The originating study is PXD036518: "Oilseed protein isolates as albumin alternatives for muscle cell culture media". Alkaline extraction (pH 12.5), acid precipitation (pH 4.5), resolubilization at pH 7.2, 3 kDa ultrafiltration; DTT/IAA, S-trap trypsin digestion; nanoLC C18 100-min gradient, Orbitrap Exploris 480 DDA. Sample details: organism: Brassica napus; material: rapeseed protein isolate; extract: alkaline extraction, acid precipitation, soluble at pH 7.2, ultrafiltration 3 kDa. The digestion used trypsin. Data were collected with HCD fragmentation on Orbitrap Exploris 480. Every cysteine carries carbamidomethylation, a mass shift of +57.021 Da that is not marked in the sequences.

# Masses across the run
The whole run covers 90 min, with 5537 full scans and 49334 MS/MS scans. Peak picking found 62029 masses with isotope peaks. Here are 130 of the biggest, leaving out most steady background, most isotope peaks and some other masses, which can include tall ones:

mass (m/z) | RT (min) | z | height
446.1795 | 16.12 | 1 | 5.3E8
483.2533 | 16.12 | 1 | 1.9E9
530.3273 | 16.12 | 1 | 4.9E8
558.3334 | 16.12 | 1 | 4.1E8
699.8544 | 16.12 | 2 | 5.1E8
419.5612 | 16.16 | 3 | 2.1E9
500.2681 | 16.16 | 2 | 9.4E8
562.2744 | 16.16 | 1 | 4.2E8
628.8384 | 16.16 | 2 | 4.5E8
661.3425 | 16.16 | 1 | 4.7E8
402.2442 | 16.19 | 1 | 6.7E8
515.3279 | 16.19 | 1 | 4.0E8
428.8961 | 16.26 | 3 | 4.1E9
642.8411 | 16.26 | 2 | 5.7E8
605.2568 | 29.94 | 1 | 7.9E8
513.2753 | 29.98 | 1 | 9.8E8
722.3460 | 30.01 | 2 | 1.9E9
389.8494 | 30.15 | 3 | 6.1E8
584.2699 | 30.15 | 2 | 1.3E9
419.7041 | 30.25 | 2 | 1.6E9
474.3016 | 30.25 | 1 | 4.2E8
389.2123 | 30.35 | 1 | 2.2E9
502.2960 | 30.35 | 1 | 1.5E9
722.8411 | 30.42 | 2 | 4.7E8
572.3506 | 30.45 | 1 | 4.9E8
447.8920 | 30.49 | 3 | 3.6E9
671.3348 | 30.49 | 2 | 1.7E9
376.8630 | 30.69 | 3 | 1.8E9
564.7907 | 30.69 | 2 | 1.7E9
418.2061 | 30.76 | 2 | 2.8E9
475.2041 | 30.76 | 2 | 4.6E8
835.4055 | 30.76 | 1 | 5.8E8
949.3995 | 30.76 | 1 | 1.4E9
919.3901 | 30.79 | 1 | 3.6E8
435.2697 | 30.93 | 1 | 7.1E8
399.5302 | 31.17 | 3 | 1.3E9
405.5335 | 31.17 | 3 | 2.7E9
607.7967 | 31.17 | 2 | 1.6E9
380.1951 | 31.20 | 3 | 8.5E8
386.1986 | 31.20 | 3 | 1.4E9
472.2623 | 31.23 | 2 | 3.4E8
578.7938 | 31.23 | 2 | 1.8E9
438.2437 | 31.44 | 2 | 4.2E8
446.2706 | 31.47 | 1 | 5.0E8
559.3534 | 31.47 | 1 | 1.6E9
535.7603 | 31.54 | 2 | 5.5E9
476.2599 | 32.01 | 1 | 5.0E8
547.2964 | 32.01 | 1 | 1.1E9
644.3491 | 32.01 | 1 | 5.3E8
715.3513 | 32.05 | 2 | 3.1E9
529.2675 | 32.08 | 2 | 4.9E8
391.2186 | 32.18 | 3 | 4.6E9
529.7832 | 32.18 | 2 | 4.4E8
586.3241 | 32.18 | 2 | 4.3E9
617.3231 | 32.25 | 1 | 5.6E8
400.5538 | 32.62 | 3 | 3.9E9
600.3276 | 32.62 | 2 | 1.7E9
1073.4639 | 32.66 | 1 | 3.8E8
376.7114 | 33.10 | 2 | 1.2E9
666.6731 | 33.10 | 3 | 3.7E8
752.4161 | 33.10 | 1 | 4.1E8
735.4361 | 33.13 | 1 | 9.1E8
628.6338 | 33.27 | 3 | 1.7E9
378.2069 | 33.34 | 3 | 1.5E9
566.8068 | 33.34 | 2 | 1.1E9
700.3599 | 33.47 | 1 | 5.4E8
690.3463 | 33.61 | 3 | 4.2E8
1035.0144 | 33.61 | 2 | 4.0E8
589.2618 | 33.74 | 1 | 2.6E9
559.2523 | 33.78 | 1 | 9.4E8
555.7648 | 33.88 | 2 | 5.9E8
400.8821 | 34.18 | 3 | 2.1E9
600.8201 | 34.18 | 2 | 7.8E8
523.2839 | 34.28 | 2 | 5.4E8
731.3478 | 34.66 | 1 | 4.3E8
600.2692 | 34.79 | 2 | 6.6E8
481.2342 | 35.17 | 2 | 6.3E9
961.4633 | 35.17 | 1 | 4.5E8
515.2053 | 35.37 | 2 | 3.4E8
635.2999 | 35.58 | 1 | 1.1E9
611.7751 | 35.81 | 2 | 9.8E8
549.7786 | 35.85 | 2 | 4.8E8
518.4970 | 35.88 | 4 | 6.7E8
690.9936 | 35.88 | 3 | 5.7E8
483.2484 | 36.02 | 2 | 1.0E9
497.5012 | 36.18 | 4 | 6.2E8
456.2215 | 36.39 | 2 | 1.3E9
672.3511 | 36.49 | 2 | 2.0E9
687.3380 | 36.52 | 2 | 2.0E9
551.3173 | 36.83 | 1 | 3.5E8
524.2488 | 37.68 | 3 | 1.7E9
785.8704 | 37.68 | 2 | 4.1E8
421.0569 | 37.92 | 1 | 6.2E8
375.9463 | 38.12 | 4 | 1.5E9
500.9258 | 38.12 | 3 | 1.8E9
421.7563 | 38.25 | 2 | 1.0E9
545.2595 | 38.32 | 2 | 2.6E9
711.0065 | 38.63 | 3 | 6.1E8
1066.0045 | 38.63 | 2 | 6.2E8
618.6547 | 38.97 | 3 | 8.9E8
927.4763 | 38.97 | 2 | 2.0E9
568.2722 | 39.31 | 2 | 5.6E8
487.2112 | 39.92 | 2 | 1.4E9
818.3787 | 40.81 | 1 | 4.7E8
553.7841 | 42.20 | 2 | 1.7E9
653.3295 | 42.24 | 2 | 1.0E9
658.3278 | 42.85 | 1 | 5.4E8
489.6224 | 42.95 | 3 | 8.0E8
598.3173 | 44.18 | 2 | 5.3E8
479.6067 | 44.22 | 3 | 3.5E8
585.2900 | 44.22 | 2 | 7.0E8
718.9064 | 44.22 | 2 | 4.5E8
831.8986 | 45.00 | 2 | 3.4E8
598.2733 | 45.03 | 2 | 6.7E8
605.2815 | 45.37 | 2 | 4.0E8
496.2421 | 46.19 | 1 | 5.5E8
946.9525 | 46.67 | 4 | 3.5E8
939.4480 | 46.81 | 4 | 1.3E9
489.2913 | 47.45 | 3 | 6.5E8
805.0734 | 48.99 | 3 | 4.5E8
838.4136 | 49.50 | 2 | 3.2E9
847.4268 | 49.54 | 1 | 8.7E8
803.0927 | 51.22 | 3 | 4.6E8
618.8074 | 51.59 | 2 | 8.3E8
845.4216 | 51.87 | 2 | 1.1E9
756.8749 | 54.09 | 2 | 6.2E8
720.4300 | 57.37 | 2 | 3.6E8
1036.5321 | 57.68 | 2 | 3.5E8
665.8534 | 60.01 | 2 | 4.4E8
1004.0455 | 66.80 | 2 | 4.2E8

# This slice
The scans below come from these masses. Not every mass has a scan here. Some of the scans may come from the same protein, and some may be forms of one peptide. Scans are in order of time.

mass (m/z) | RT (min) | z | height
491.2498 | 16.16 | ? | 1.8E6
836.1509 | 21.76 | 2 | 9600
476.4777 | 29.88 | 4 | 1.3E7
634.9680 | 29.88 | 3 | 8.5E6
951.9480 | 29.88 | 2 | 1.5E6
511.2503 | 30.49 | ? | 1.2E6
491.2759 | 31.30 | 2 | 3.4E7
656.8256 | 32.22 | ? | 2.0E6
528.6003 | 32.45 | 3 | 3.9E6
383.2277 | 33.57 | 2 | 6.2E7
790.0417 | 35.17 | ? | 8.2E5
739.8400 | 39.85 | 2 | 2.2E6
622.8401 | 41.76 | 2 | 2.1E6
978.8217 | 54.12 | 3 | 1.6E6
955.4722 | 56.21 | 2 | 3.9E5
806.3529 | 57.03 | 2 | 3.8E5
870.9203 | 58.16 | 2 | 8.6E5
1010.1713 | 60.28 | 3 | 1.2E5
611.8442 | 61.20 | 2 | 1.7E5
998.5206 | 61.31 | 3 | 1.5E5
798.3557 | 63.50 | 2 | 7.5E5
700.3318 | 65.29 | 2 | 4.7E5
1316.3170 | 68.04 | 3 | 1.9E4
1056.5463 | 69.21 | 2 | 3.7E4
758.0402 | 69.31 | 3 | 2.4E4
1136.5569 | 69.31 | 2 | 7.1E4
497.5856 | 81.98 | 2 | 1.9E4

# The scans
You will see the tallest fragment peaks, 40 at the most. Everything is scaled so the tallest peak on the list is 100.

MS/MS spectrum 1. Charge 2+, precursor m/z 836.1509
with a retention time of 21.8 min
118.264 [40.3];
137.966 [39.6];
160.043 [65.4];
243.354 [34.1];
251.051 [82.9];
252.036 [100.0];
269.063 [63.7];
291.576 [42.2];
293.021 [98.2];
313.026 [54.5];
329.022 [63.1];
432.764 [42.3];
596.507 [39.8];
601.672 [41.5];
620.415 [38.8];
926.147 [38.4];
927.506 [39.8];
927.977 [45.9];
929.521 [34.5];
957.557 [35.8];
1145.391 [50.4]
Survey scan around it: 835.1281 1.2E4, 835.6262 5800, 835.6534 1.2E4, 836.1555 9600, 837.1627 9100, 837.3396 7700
Labelled peaks: no ion series assigned
Best match: no confident match

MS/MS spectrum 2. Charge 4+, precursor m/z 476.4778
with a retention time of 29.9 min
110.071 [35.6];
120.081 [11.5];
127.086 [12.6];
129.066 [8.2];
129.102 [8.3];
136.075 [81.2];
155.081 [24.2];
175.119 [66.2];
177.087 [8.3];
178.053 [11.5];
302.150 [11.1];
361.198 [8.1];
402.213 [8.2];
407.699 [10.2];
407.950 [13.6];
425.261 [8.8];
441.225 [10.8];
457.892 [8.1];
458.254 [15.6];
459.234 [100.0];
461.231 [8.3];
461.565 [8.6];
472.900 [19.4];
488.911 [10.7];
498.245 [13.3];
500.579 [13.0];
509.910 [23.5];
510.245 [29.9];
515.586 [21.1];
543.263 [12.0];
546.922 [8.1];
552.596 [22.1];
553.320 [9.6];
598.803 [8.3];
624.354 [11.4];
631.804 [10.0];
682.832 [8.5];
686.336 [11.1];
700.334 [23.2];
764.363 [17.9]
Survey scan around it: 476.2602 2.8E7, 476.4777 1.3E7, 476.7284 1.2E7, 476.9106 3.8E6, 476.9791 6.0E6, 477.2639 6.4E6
Labelled peaks: 110.071 is immonium H; 136.075 is immonium Y; 177.087 is y2; 509.910 is b13^3+; 510.245 is b13^3+ M+1; 552.596 is b14^3+; 631.804 is b11^2+; 700.334 is b12^2+; 764.363 is b13^2+
Best match: YGQHNIGVHQQHQQAAS
How sure: probable
Source protein: Oleosin (S5, C3S7F6)

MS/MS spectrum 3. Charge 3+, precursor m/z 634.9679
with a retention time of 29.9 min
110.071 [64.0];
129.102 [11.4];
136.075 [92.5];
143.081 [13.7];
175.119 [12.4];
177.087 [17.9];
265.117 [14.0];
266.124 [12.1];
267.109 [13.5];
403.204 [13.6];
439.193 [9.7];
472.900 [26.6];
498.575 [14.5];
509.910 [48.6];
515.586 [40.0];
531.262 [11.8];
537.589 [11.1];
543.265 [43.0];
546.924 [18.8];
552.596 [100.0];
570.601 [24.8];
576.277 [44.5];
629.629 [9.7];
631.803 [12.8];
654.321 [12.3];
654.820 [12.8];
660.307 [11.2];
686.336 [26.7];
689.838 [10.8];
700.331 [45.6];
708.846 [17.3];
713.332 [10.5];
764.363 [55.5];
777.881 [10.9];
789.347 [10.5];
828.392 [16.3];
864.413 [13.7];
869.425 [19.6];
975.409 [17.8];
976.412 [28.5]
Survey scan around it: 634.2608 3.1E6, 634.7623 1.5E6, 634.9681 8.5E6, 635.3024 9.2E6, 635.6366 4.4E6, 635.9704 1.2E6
The same neutral mass as scan 2, at another charge and at about the same time. The peaks in common include that scan's b11^2+, b12^2+, b13^2+ and y2.
Labelled peaks: 110.071 is immonium H; 136.075 is immonium Y; 177.087 is y2; 631.803 is b11^2+; 700.331 is b12^2+; 713.332 is b6; 764.363 is b13^2+; 777.881 is y14^2+; 828.392 is b14^2+; 869.425 is b8
Best match: YGQHNIGVHQQHQQAAS
How sure: secure
Source protein: Oleosin (S5, C3S7F6)

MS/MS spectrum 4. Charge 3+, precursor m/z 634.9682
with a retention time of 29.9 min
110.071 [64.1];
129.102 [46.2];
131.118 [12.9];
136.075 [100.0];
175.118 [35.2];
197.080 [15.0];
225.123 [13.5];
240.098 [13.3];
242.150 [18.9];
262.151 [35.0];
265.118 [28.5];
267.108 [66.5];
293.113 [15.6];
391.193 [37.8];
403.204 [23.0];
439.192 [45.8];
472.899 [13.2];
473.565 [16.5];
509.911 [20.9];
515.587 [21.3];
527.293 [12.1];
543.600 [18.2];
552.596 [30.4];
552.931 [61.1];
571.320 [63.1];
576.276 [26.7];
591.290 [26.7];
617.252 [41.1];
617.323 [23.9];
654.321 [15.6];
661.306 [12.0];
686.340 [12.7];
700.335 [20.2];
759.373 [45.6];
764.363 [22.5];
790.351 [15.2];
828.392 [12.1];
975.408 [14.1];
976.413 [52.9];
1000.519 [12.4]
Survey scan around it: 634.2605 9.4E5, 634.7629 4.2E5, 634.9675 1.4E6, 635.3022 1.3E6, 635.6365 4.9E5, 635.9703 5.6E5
Same precursor as scan 3 and at about the same time. The peaks in common include scan 3's b12^2+, b13^2+ and b14^2+.
Labelled peaks: 110.071 is immonium H; 136.075 is immonium Y; 700.335 is b12^2+; 764.363 is b13^2+; 828.392 is b14^2+
Best match: YGQHNIGVHQQHQQAAS
How sure: uncertain
Source protein: Oleosin (S5, C3S7F6), if the peptide is right

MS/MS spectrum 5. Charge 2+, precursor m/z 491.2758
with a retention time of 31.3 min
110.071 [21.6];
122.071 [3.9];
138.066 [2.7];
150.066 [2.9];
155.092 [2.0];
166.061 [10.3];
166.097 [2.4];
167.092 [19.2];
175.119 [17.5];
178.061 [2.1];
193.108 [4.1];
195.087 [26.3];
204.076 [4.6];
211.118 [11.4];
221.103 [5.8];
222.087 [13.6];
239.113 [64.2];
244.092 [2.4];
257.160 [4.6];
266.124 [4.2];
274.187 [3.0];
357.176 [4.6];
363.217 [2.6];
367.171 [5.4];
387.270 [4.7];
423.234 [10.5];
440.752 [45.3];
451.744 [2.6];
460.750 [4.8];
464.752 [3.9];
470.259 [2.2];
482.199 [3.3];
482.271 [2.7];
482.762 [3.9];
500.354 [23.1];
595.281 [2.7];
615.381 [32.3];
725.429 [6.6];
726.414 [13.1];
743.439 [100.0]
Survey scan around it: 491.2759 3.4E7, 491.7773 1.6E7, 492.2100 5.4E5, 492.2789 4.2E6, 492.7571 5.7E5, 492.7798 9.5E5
Labelled peaks: 110.071 is immonium H; 175.119 is y1; 211.118 is a2; 221.103 is b2-18; 239.113 is b2; 244.092 is int QD; 257.160 is y2-17; 266.124 is int HQ; 274.187 is y2; 357.176 is int QDI; 363.217 is y6-18^2+; 367.171 is b3; 387.270 is y3; 440.752 is y7^2+; 470.259 is int QDII; 482.199 is b4; 482.271 is parent-18^2+; 482.762 is parent-17^2+; 500.354 is y4; 595.281 is b5; 615.381 is y5; 725.429 is y6-18; 726.414 is y6-17; 743.439 is y6
Best match: THQDIIVR
How sure: secure
Source protein: Oleosin (S5, C3S7F6)

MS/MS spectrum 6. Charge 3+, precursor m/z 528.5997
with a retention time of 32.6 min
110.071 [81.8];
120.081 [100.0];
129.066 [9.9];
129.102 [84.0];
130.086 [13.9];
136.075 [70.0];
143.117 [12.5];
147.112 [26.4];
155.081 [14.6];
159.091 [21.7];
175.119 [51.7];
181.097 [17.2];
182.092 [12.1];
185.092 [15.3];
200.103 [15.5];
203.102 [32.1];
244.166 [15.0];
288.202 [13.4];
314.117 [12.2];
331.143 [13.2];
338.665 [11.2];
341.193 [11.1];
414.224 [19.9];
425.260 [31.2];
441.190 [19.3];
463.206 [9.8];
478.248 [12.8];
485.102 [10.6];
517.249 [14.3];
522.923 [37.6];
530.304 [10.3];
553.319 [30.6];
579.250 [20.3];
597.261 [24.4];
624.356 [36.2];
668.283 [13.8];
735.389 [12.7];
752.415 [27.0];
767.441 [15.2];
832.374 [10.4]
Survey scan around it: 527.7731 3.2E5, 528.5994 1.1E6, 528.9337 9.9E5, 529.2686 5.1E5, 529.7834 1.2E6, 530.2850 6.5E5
Labelled peaks: no ion series assigned
Best match: unassigned

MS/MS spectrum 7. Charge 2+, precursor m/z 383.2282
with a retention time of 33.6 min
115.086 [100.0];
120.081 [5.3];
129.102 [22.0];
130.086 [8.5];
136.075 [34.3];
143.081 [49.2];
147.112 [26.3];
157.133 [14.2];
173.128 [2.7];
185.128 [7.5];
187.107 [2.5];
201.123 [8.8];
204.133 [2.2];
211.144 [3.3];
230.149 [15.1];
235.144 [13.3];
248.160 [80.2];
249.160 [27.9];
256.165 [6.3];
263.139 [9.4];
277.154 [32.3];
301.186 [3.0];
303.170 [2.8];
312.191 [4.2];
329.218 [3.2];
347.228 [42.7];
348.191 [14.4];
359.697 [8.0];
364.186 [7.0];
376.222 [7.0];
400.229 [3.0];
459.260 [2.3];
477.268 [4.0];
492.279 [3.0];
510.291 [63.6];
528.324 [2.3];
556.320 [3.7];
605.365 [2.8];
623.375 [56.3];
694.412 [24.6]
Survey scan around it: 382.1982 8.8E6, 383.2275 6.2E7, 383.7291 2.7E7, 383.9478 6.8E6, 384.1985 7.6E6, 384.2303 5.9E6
Labelled peaks: 115.086 is a2; 129.102 is y1-18; 130.086 is y1-17; 136.075 is immonium Y; 143.081 is b2; 147.112 is y1; 157.133 is int AI-28; 173.128 is int IS-28; 185.128 is int AI; 201.123 is int IS; 249.160 is int YL-28; 256.165 is b3; 277.154 is int YL; 312.191 is y5^2+; 364.186 is int ISY; 477.268 is int ISYL; 492.279 is y4-18; 510.291 is y4; 605.365 is y5-18; 623.375 is y5; 694.412 is y6
Best match: AAISYLK
How sure: outside chance
Other contenders: AAISYIK (outside chance); AALSYLK (outside chance)
Source protein: hypothetical protein (DARMORV10_A05P20550.1, A0A816U2P8), if the peptide is right

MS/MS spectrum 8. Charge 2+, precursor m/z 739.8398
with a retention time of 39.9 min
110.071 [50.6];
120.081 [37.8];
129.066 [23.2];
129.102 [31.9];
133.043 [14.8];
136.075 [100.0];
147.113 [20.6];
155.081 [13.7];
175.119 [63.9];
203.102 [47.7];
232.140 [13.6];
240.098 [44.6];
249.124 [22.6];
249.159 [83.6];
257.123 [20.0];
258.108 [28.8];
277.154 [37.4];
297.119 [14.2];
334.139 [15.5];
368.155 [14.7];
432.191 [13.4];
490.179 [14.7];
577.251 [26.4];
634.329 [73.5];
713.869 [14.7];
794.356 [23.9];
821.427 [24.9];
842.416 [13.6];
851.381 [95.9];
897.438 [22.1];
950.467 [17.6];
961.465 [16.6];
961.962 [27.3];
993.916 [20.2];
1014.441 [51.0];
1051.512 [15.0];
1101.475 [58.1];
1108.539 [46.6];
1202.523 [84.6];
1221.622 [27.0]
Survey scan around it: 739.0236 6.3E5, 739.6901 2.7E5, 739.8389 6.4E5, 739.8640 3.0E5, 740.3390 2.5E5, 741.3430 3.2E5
Labelled peaks: 133.043 is immonium C(cam); 136.075 is immonium Y; 175.119 is y1; 249.159 is a2; 277.154 is b2; 634.329 is y5; 794.356 is y6; 851.381 is y7; 1014.441 is y8; 1101.475 is y9; 1202.523 is y10
Best match: LYTSYGCPYAQR
How sure: secure
Source protein: GST N-terminal domain-containing protein (HID58_044956, A0ABQ8AT49)

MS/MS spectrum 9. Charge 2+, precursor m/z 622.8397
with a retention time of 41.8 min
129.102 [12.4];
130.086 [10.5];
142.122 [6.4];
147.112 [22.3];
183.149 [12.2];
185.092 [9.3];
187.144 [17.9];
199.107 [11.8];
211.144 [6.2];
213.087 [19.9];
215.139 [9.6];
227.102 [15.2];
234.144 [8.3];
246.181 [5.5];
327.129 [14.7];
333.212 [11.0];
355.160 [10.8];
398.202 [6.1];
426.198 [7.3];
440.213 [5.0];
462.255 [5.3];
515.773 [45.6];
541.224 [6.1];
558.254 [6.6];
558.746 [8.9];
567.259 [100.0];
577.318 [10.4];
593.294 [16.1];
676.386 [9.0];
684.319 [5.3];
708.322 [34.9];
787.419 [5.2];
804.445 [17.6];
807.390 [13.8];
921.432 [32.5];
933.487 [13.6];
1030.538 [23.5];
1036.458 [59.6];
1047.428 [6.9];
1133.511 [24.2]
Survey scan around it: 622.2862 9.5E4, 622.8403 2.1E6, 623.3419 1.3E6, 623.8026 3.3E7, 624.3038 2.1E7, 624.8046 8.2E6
Labelled peaks: 129.102 is y1-18; 130.086 is y1-17; 147.112 is y1; 187.144 is a2; 215.139 is b2; 234.144 is y2; 355.160 is int PEQ; 515.773 is y9^2+; 577.318 is y5; 676.386 is y6; 684.319 is int PEQVTE; 787.419 is y7-17; 804.445 is y7; 933.487 is y8; 1030.538 is y9
Best match: LTPEQVTEISK
How sure: secure
Source protein: hypothetical protein (DARMORV10_C02P29240.1, A0A816K9K0)
Probably co-isolated: LPDNVDMESVK (2+, m/z 623.80): 211.144 is b2; 246.181 is y2; 333.212 is y3; 440.213 is b4; 462.255 is y4; 593.294 is y5; 708.322 is y6; 807.390 is y7; 921.432 is y8; 1036.458 is y9; 1133.511 is y10

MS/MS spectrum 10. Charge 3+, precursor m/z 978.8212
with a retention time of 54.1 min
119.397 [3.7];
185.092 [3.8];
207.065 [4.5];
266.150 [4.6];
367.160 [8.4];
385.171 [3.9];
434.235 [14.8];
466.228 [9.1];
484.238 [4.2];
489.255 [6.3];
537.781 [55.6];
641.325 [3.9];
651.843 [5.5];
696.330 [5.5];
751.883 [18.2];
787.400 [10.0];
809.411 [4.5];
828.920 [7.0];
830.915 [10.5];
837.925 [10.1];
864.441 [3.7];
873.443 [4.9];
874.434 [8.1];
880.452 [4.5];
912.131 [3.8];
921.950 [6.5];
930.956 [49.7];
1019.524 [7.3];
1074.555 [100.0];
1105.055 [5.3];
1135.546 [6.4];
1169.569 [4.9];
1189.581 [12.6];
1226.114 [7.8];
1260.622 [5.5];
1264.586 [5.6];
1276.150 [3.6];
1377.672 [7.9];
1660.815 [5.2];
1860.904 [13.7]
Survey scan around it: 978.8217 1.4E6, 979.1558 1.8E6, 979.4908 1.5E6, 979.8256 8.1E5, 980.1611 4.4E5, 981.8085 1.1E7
Labelled peaks: 185.092 is int SP; 266.150 is int PPA; 367.160 is b4-18; 385.171 is b4; 434.235 is y4; 466.228 is b5-18; 484.238 is b5; 489.255 is y9^2+; 537.781 is y10^2+; 641.325 is int PPALFD; 696.330 is y6; 751.883 is b14^2+; 787.400 is b15^2+; 809.411 is y7; 828.920 is b16-18^2+; 830.915 is y16^2+; 837.925 is b16^2+; 864.441 is b17-18^2+; 873.443 is b17^2+; 874.434 is y17^2+; 880.452 is y8; 912.131 is y26^3+; 921.950 is b18-18^2+; 930.956 is b18^2+; 1019.524 is b9; 1074.555 is y10; 1105.055 is y21^2+; 1169.569 is y22^2+; 1189.581 is y11; 1226.114 is y23^2+; 1260.622 is y12; 1660.815 is y16; 1860.904 is b18
Best match: [Acetyl]-ASPSVLEHRPASLDATADPPALFDGTTR
How sure: secure
Source protein: a variant or close relative of GST N-terminal domain-containing protein (HID58_044956, A0ABQ8AT49)

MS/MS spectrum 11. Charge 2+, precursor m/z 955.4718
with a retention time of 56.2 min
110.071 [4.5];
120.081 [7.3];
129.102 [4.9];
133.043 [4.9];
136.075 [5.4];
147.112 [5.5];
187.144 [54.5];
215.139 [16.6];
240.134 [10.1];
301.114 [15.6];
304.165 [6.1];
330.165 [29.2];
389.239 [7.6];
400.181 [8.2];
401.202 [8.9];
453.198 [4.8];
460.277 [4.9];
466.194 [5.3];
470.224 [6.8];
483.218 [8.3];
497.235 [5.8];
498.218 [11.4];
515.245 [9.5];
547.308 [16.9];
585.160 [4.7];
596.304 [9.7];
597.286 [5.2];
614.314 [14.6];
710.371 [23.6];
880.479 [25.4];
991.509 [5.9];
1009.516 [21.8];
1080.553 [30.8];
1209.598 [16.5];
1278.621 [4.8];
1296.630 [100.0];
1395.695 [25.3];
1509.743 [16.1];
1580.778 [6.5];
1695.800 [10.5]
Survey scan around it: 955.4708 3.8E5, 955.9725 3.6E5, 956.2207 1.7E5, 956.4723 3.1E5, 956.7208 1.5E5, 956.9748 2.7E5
Labelled peaks: 129.102 is y1-18; 136.075 is immonium Y; 147.112 is y1; 187.144 is a2; 215.139 is b2; 301.114 is int DAN; 330.165 is b3; 389.239 is y3; 400.181 is int DANV; 401.202 is b4; 460.277 is y4; 497.235 is b5-18; 498.218 is b5-17; 515.245 is b5; 547.308 is y5; 596.304 is b6-18; 597.286 is b6-17; 614.314 is b6; 710.371 is y6; 880.479 is y8; 991.509 is y9-18; 1009.516 is y9; 1080.553 is y10; 1209.598 is y11; 1278.621 is y12-18; 1296.630 is y12; 1395.695 is y13; 1509.743 is y14; 1580.778 is y15; 1695.800 is y16
Best match: TIDANVSEAEGIYSALEK
How sure: secure
Source protein: BnaC09g43670D protein (BnaC09g43670D, A0A078F9V9)

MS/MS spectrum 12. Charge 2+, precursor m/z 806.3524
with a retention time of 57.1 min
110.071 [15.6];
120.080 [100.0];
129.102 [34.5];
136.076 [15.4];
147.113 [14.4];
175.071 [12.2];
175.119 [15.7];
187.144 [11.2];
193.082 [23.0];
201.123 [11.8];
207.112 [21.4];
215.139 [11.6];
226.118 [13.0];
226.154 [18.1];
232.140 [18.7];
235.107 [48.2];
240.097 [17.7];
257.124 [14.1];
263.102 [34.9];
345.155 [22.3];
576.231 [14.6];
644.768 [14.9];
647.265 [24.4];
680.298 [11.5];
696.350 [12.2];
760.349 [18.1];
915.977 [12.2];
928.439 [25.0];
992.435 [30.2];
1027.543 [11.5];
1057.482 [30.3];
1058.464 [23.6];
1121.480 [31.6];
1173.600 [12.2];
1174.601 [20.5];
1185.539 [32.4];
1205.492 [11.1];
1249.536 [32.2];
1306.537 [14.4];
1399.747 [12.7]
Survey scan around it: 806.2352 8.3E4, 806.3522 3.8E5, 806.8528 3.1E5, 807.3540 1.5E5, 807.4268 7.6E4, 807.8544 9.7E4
Labelled peaks: no ion series assigned
Best match: unknown

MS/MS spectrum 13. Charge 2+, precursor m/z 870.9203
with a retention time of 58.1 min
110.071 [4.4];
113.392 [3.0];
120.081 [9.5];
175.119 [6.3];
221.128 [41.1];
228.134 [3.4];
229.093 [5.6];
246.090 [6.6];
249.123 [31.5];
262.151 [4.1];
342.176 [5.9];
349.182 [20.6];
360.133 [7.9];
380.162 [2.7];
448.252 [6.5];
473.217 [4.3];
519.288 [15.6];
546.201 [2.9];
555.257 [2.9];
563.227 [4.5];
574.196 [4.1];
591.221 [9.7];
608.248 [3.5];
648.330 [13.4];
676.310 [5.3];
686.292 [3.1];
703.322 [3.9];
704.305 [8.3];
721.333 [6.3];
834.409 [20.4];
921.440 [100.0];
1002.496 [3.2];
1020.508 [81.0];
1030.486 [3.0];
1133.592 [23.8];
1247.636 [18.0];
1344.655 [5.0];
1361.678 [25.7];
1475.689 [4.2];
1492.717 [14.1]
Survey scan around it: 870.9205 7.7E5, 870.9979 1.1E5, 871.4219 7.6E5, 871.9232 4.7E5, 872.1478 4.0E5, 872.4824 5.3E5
Labelled peaks: 120.081 is immonium F; 175.119 is y1; 221.128 is a2; 228.134 is int NL; 229.093 is int NN; 246.090 is int MN; 249.123 is b2; 262.151 is y2; 342.176 is int NNL; 349.182 is y3; 360.133 is int MNN; 380.162 is b3; 448.252 is y4; 473.217 is int MNNL; 519.288 is y5; 591.221 is b5-17; 608.248 is b5; 648.330 is y6; 703.322 is b6-18; 704.305 is b6-17; 721.333 is b6; 834.409 is y7; 921.440 is y8; 1002.496 is y9-18; 1020.508 is y9; 1133.592 is y10; 1247.636 is y11; 1344.655 is y12-17; 1361.678 is y12; 1475.689 is y13-17; 1492.717 is y13
Best match: TFMNNLVSWEAVSSR
How sure: secure
Source protein: Superoxide dismutase (DARMORV10_C01P20510.1, A0A816RGG3)

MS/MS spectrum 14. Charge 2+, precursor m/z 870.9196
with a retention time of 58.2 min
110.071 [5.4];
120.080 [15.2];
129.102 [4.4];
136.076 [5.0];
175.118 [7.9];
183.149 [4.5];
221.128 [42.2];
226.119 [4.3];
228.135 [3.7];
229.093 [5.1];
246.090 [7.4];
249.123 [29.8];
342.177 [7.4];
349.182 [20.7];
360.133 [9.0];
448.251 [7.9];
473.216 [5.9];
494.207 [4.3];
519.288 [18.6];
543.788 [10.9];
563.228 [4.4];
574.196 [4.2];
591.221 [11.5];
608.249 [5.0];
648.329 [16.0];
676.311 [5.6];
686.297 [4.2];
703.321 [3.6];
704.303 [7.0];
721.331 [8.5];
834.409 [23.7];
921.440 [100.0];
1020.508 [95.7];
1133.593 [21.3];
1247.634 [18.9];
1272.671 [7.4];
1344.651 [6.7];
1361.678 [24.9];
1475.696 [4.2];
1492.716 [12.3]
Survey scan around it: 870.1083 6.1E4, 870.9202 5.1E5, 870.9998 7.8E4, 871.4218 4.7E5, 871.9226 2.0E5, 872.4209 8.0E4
The same precursor as scan 13 and at about the same time. The peaks in common include scan 13's y6, y7, y8, y9, y10, y11, y12 and y13.
Labelled peaks: 120.080 is immonium F; 175.118 is y1; 221.128 is a2; 228.135 is int NL; 229.093 is int NN; 246.090 is int MN; 249.123 is b2; 342.177 is int NNL; 349.182 is y3; 360.133 is int MNN; 448.251 is y4; 473.216 is int MNNL; 494.207 is b4; 519.288 is y5; 591.221 is b5-17; 608.249 is b5; 648.329 is y6; 703.321 is b6-18; 704.303 is b6-17; 721.331 is b6; 834.409 is y7; 921.440 is y8; 1020.508 is y9; 1133.593 is y10; 1247.634 is y11; 1344.651 is y12-17; 1361.678 is y12; 1475.696 is y13-17; 1492.716 is y13
Best match: TFMNNLVSWEAVSSR
How sure: secure
Source protein: Superoxide dismutase (DARMORV10_C01P20510.1, A0A816RGG3)

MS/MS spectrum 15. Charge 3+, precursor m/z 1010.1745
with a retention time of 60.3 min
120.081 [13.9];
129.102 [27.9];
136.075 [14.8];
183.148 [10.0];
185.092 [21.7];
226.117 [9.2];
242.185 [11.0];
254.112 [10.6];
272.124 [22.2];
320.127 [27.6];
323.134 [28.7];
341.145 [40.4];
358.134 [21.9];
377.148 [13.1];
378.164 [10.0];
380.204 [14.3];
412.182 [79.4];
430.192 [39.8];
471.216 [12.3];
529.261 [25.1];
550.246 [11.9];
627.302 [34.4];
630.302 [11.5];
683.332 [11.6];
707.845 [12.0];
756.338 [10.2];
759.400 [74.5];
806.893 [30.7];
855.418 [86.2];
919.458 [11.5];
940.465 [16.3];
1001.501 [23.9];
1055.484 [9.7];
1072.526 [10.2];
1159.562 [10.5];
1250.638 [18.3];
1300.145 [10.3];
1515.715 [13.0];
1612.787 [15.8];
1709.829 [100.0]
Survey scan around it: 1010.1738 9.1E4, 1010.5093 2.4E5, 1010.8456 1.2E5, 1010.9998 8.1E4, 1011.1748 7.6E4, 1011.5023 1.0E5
Labelled peaks: 136.075 is immonium Y; 185.092 is b2; 242.185 is int LK; 254.112 is b3-18; 272.124 is b3; 341.145 is b4-18; 378.164 is int DYV; 412.182 is b5-18; 430.192 is b5; 529.261 is b6; 627.302 is y5; 630.302 is b7; 683.332 is b8-18; 756.338 is y6; 806.893 is y14^2+; 855.418 is y15^2+; 919.458 is y16^2+; 940.465 is y8; 1055.484 is y9; 1250.638 is y22^2+; 1515.715 is y13; 1612.787 is y14; 1709.829 is y15
Best match: [Acetyl]-AASSAVTADYVLKPPPYSLDALEPHMSR
How sure: probable
Source protein: a variant or close relative of Superoxide dismutase (DARMORV10_C01P20510.1, A0A816RGG3)

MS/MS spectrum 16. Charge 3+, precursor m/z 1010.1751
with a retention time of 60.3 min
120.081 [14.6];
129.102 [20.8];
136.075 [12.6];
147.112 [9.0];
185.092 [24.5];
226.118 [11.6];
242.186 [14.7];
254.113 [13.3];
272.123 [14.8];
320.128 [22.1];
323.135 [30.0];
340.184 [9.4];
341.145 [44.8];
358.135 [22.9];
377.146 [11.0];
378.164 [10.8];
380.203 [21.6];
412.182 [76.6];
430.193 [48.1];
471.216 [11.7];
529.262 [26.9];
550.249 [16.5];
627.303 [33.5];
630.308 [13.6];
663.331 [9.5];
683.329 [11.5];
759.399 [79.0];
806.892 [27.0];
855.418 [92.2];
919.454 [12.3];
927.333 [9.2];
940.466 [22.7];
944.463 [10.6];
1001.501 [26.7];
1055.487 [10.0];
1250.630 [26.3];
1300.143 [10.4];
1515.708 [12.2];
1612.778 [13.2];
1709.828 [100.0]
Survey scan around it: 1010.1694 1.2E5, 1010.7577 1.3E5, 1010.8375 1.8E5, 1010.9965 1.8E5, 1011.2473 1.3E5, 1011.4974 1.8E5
Same precursor as scan 15 and at about the same time. Shared peaks include scan 15's y5, y8, y9, y14, y14^2+, y15, y15^2+ and y22^2+.
Labelled peaks: 136.075 is immonium Y; 185.092 is b2; 242.186 is int LK; 254.113 is b3-18; 272.123 is b3; 340.184 is int LEP; 341.145 is b4-18; 378.164 is int DYV; 412.182 is b5-18; 430.193 is b5; 529.262 is b6; 627.303 is y5; 630.308 is b7; 683.329 is b8-18; 806.892 is y14^2+; 855.418 is y15^2+; 940.466 is y8; 1055.487 is y9; 1250.630 is y22^2+; 1612.778 is y14; 1709.828 is y15
Best match: [Acetyl]-AASSAVTADYVLKPPPYSLDALEPHMSR
How sure: probable
Source protein: a variant or close relative of Superoxide dismutase (DARMORV10_C01P20510.1, A0A816RGG3)

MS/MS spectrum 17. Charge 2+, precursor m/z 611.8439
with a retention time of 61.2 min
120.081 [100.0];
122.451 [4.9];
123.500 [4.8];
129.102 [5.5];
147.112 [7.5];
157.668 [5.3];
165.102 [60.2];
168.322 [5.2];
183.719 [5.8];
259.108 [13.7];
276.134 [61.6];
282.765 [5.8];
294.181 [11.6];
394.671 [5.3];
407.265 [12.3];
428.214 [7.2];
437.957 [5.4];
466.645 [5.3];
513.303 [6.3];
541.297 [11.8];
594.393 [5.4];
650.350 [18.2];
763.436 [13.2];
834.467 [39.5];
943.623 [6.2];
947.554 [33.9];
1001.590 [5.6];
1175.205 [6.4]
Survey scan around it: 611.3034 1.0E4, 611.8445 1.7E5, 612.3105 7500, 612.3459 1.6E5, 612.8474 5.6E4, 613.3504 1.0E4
Labelled peaks: 120.081 is immonium F; 129.102 is y1-18; 147.112 is y1; 259.108 is b2-17; 276.134 is b2; 294.181 is y2; 407.265 is y3; 428.214 is int ALNE; 650.350 is y5; 763.436 is y6; 834.467 is y7; 947.554 is y8
Best match: FQIALNELFK
How sure: secure
Source protein: GST N-terminal domain-containing protein (HID58_044956, A0ABQ8AT49)

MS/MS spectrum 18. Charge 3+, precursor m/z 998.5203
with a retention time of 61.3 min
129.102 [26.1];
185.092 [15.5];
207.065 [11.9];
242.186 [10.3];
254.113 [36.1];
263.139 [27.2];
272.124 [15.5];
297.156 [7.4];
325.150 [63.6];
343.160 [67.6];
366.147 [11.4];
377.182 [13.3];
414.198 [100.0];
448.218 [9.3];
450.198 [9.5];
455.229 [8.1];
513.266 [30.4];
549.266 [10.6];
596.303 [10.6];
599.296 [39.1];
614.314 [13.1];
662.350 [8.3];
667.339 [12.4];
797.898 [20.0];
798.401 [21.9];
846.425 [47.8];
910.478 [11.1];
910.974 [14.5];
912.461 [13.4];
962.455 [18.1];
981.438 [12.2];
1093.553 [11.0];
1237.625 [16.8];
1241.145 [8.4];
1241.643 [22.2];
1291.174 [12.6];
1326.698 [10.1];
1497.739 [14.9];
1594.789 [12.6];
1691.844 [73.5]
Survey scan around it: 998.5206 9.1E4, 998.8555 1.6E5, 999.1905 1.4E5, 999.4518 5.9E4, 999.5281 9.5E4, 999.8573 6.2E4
Labelled peaks: 129.102 is y1-18; 185.092 is b2; 242.186 is int LK; 254.113 is b3-18; 263.139 is int YV; 272.124 is b3; 325.150 is b4-18; 343.160 is b4; 377.182 is int NYV; 414.198 is b5; 448.218 is y8-17^2+; 450.198 is int TANY; 455.229 is int PPPY; 513.266 is b6; 596.303 is b7-18; 599.296 is y5; 614.314 is b7; 667.339 is b8-18; 797.898 is y14^2+; 798.401 is y14^2+ M+1; 846.425 is y15^2+; 910.478 is y16^2+; 910.974 is y16^2+ M+1; 912.461 is y8; 962.455 is b10; 1237.625 is y11; 1241.145 is y22^2+; 1241.643 is y22^2+ M+1; 1497.739 is y13; 1594.789 is y14; 1691.844 is y15
Best match: [Acetyl]-AASAAVTANYVLKPPPYPLDALEPHMSK
How sure: secure
Source protein: Superoxide dismutase (DARMORV10_C01P20510.1, A0A816RGG3)

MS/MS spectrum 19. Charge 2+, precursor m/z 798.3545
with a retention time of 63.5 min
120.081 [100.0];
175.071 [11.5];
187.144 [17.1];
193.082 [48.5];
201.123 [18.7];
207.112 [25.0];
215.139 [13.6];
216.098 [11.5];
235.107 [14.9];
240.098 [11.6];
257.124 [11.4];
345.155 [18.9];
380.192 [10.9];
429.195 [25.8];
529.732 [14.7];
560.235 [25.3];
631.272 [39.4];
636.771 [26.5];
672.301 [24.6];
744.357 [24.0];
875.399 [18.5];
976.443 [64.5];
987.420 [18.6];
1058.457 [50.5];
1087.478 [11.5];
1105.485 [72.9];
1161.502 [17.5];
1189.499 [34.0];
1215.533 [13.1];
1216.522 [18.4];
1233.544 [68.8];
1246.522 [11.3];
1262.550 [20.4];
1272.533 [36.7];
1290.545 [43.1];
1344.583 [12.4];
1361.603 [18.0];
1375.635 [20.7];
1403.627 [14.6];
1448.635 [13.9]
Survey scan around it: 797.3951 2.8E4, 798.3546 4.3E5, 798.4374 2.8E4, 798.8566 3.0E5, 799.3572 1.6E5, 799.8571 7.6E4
Labelled peaks: no ion series assigned
Best match: no peptide assigned

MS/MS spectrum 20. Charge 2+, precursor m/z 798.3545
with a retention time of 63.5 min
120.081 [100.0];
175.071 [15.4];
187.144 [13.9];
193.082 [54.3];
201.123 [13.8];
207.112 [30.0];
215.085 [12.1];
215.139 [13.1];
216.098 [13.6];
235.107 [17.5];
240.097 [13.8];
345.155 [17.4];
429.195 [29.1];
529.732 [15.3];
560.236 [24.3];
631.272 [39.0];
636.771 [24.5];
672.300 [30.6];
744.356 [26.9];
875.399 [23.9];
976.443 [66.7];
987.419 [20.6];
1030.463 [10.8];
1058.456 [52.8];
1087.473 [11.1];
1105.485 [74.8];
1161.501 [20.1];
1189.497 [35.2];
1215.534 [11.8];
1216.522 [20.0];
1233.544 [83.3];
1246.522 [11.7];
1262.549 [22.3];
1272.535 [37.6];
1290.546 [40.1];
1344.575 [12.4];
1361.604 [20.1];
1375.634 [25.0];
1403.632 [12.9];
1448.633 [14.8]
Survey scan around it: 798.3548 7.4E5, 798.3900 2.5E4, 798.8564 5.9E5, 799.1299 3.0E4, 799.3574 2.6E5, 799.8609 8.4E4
Labelled peaks: no ion series assigned
Best match: none found

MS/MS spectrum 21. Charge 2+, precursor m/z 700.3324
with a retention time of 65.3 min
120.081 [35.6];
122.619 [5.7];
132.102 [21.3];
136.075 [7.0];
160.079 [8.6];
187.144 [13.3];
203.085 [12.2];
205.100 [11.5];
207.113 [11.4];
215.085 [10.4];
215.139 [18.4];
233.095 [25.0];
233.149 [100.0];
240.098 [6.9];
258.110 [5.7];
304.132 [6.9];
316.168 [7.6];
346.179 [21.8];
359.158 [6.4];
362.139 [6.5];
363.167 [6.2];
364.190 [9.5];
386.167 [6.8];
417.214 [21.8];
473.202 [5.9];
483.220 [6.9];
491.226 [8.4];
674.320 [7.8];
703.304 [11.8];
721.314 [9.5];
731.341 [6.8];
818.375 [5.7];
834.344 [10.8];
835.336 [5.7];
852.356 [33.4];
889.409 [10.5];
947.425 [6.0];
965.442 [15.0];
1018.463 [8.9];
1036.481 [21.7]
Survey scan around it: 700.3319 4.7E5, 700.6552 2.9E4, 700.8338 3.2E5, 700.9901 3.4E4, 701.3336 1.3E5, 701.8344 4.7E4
Labelled peaks: 120.081 is immonium F; 132.102 is y1; 203.085 is int AM; 205.100 is int TM-28; 207.113 is a2; 215.085 is int TM-18; 215.139 is y2-18; 233.095 is int TM; 233.149 is y2; 240.098 is int QE-18; 258.110 is int QE; 304.132 is int AMT; 316.168 is int MLA; 346.179 is y3-18; 359.158 is int QET; 362.139 is int ETM; 363.167 is b3; 364.190 is y3; 386.167 is int QQE; 417.214 is y4-18; 473.202 is int SQQE; 491.226 is b4; 703.304 is b6-18; 721.314 is b6; 834.344 is b7-18; 835.336 is b7-17; 852.356 is b7; 947.425 is b8-18; 965.442 is b8; 1018.463 is b9-18; 1036.481 is b9
Best match: FSQQETMLAMTL
How sure: secure
Source protein: 11S globulin (BnaC08g43570D, A0A078FAN5)

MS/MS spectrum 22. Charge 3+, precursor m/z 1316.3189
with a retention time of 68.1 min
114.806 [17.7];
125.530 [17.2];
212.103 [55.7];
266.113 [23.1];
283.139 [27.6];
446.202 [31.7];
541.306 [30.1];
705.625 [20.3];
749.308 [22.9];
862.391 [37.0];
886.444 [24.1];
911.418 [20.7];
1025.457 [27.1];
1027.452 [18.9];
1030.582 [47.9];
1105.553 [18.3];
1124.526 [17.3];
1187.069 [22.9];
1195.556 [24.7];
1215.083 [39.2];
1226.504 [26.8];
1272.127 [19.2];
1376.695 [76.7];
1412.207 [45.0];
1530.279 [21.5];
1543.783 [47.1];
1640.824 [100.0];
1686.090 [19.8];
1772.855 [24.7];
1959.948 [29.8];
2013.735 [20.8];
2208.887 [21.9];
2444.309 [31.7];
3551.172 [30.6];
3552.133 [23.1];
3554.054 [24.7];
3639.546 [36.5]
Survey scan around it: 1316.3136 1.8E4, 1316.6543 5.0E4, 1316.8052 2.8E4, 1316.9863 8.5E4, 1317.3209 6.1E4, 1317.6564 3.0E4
Labelled peaks: 212.103 is b2; 266.113 is b3-17; 283.139 is b3; 446.202 is b4; 541.306 is y5; 749.308 is b7; 862.391 is b8; 886.444 is y16^2+; 1025.457 is b9; 1124.526 is b10; 1195.556 is b11; 1215.083 is y23^2+; 1376.695 is y26^2+; 1412.207 is y27^2+; 1543.783 is y14; 1640.824 is y15; 1959.948 is y18
Best match: NPAYSDTLYVAPLIGPDTVSTMPDQALEAFIDHGTVK
How sure: probable
Source protein: BnaC09g43670D protein (BnaC09g43670D, A0A078F9V9)

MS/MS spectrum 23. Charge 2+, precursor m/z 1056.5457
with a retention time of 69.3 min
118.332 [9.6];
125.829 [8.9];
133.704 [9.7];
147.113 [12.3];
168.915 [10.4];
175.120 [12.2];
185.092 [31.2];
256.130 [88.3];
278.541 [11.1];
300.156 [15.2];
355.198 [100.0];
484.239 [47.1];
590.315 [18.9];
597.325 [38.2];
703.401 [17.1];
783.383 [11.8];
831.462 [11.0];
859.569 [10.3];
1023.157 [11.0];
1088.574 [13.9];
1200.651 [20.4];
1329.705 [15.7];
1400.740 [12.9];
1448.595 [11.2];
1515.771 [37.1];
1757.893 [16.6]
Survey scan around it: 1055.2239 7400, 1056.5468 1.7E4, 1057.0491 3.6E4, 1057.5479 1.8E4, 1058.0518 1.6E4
Labelled peaks: 147.113 is y1; 185.092 is b2; 256.130 is b3; 300.156 is int AVE; 355.198 is b4; 484.239 is b5; 590.315 is y5; 597.325 is b6; 703.401 is y6; 783.383 is b8; 831.462 is y7; 1200.651 is y10; 1329.705 is y11; 1400.740 is y12; 1515.771 is y13; 1757.893 is y15
Best match: [Acetyl]-AAAVEIDAEIQQQLTNEVK
How sure: secure
Source protein: TRAF-type domain-containing protein (HID58_053663, A0ABQ8AFB8)

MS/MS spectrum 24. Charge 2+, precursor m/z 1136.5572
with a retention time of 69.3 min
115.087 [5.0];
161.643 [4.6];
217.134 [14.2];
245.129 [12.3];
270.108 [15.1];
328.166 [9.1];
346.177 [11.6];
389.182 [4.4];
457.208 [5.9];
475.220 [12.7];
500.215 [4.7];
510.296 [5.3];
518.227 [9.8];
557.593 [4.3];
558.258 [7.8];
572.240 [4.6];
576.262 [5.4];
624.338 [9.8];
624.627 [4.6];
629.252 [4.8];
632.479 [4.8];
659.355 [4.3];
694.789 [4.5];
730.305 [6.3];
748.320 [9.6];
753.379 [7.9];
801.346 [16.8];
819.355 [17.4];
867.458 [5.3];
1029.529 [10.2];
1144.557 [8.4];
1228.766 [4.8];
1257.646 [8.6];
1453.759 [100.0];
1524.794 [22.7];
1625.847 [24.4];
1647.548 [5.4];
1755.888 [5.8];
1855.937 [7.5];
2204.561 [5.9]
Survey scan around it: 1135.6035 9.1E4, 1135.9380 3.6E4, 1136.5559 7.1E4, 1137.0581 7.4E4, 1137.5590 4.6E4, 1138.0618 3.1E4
Labelled peaks: 217.134 is int PF-28; 245.129 is int PF; 270.108 is b3; 328.166 is int PFT-18; 346.177 is int PFT; 475.220 is int PFTE; 500.215 is b5-18; 510.296 is y4; 518.227 is b5; 624.338 is y5; 629.252 is b6-18; 730.305 is b7-18; 748.320 is b7; 753.379 is y6; 801.346 is b8-18; 819.355 is b8; 1029.529 is y8; 1144.557 is y9; 1257.646 is y10; 1453.759 is y12; 1524.794 is y13; 1625.847 is y14; 1855.937 is y16
Best match: GDPFTETAPVLDYLENSLYK
How sure: secure
Source protein: GST N-terminal domain-containing protein (HID58_044956, A0ABQ8AT49)

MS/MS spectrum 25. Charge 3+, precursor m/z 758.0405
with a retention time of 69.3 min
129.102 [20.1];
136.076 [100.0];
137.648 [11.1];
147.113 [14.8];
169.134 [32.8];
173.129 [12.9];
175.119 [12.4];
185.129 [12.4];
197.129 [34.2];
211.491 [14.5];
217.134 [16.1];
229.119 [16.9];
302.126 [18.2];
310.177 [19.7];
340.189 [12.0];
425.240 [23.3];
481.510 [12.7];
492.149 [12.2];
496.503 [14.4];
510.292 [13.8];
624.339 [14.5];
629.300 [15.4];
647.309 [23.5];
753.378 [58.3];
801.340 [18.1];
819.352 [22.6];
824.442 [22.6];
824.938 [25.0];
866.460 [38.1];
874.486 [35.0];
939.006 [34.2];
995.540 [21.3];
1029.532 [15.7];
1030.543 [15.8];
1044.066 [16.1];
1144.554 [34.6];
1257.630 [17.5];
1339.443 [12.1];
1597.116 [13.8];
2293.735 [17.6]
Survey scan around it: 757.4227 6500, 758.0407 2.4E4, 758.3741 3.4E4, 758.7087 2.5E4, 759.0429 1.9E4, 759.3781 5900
Same neutral mass as scan 24, in a different charge state and at about the same time. Shared peaks include that scan's b8, y4, y5, y6, y8, y9 and y10.
Labelled peaks: 129.102 is y1-18; 136.076 is immonium Y; 147.113 is y1; 169.134 is int PV-28; 197.129 is int PV; 229.119 is int LD; 310.177 is y2; 425.240 is int PVLD; 510.292 is y4; 624.339 is y5; 753.378 is y6; 801.340 is b8-18; 819.352 is b8; 866.460 is y7; 1029.532 is y8; 1030.543 is y8 M+1; 1144.554 is y9; 1257.630 is y10
Best match: GDPFTETAPVLDYLENSLYK
How sure: secure
Source protein: GST N-terminal domain-containing protein (HID58_044956, A0ABQ8AT49)

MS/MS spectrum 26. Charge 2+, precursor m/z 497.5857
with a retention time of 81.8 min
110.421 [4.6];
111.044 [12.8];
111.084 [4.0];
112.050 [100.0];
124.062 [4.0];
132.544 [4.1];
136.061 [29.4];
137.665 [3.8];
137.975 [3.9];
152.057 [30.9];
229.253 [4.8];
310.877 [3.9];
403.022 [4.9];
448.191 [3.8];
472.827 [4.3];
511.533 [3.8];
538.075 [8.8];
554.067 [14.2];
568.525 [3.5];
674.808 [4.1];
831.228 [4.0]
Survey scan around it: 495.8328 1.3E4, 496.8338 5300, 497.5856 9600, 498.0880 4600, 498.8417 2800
Labelled peaks: no ion series assigned
Best match: none found

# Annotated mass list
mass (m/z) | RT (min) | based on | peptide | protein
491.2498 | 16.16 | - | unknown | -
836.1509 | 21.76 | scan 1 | unknown | -
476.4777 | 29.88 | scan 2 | YGQHNIGVHQQHQQAAS | Oleosin (C3S7F6)
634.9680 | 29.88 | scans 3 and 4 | YGQHNIGVHQQHQQAAS | Oleosin (C3S7F6)
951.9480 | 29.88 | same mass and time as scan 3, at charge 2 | YGQHNIGVHQQHQQAAS | Oleosin (C3S7F6)
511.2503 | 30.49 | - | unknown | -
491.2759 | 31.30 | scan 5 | THQDIIVR | Oleosin (C3S7F6)
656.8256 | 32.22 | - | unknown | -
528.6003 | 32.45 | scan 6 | unknown | -
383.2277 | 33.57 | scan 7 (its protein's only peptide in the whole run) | AAISYLK (only a guess) | hypothetical protein (A0A816U2P8), if the peptide is right (rests on one peptide)
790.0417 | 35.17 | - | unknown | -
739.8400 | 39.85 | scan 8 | LYTSYGCPYAQR | GST N-terminal domain-containing protein (A0ABQ8AT49)
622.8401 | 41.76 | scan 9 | LTPEQVTEISK | hypothetical protein (A0A816K9K0)
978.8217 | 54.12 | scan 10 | [Acetyl]-ASPSVLEHRPASLDATADPPALFDGTTR | a variant or close relative of GST N-terminal domain-containing protein (A0ABQ8AT49)
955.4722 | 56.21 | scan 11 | TIDANVSEAEGIYSALEK | BnaC09g43670D protein (A0A078F9V9)
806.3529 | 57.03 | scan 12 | unknown | -
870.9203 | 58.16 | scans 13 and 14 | TFMNNLVSWEAVSSR | Superoxide dismutase (A0A816RGG3)
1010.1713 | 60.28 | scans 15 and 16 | [Acetyl]-AASSAVTADYVLKPPPYSLDALEPHMSR | a variant or close relative of Superoxide dismutase (A0A816RGG3)
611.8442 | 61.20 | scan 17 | FQIALNELFK | GST N-terminal domain-containing protein (A0ABQ8AT49)
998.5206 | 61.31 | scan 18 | [Acetyl]-AASAAVTANYVLKPPPYPLDALEPHMSK | Superoxide dismutase (A0A816RGG3)
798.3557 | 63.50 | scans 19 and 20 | unknown | -
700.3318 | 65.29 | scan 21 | FSQQETMLAMTL | 11S globulin (A0A078FAN5)
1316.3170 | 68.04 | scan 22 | NPAYSDTLYVAPLIGPDTVSTMPDQALEAFIDHGTVK | BnaC09g43670D protein (A0A078F9V9)
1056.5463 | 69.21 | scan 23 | [Acetyl]-AAAVEIDAEIQQQLTNEVK | TRAF-type domain-containing protein (A0ABQ8AFB8)
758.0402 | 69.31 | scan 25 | GDPFTETAPVLDYLENSLYK | GST N-terminal domain-containing protein (A0ABQ8AT49)
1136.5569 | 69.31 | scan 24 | GDPFTETAPVLDYLENSLYK | GST N-terminal domain-containing protein (A0ABQ8AT49)
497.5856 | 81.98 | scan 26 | unknown | -

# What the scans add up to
- Scans 2, 3 and 5: 2 peptides of Oleosin (S5, C3S7F6). These scans cover residues 7-14 and 133-149 of its 149 residues. Scan 4 may belong here too.
- Scans 8, 10, 17, 24 and 25: 4 peptides of GST N-terminal domain-containing protein (HID58_044956, A0ABQ8AT49) or of its close relatives.
- Scans 11 and 22: 2 peptides of BnaC09g43670D protein (BnaC09g43670D, A0A078F9V9). These scans cover residues 341-377 and 379-396 of its 439 residues.
- Scans 13, 14, 15, 16 and 18: 3 peptides of Superoxide dismutase (DARMORV10_C01P20510.1, A0A816RGG3) or of its close relatives.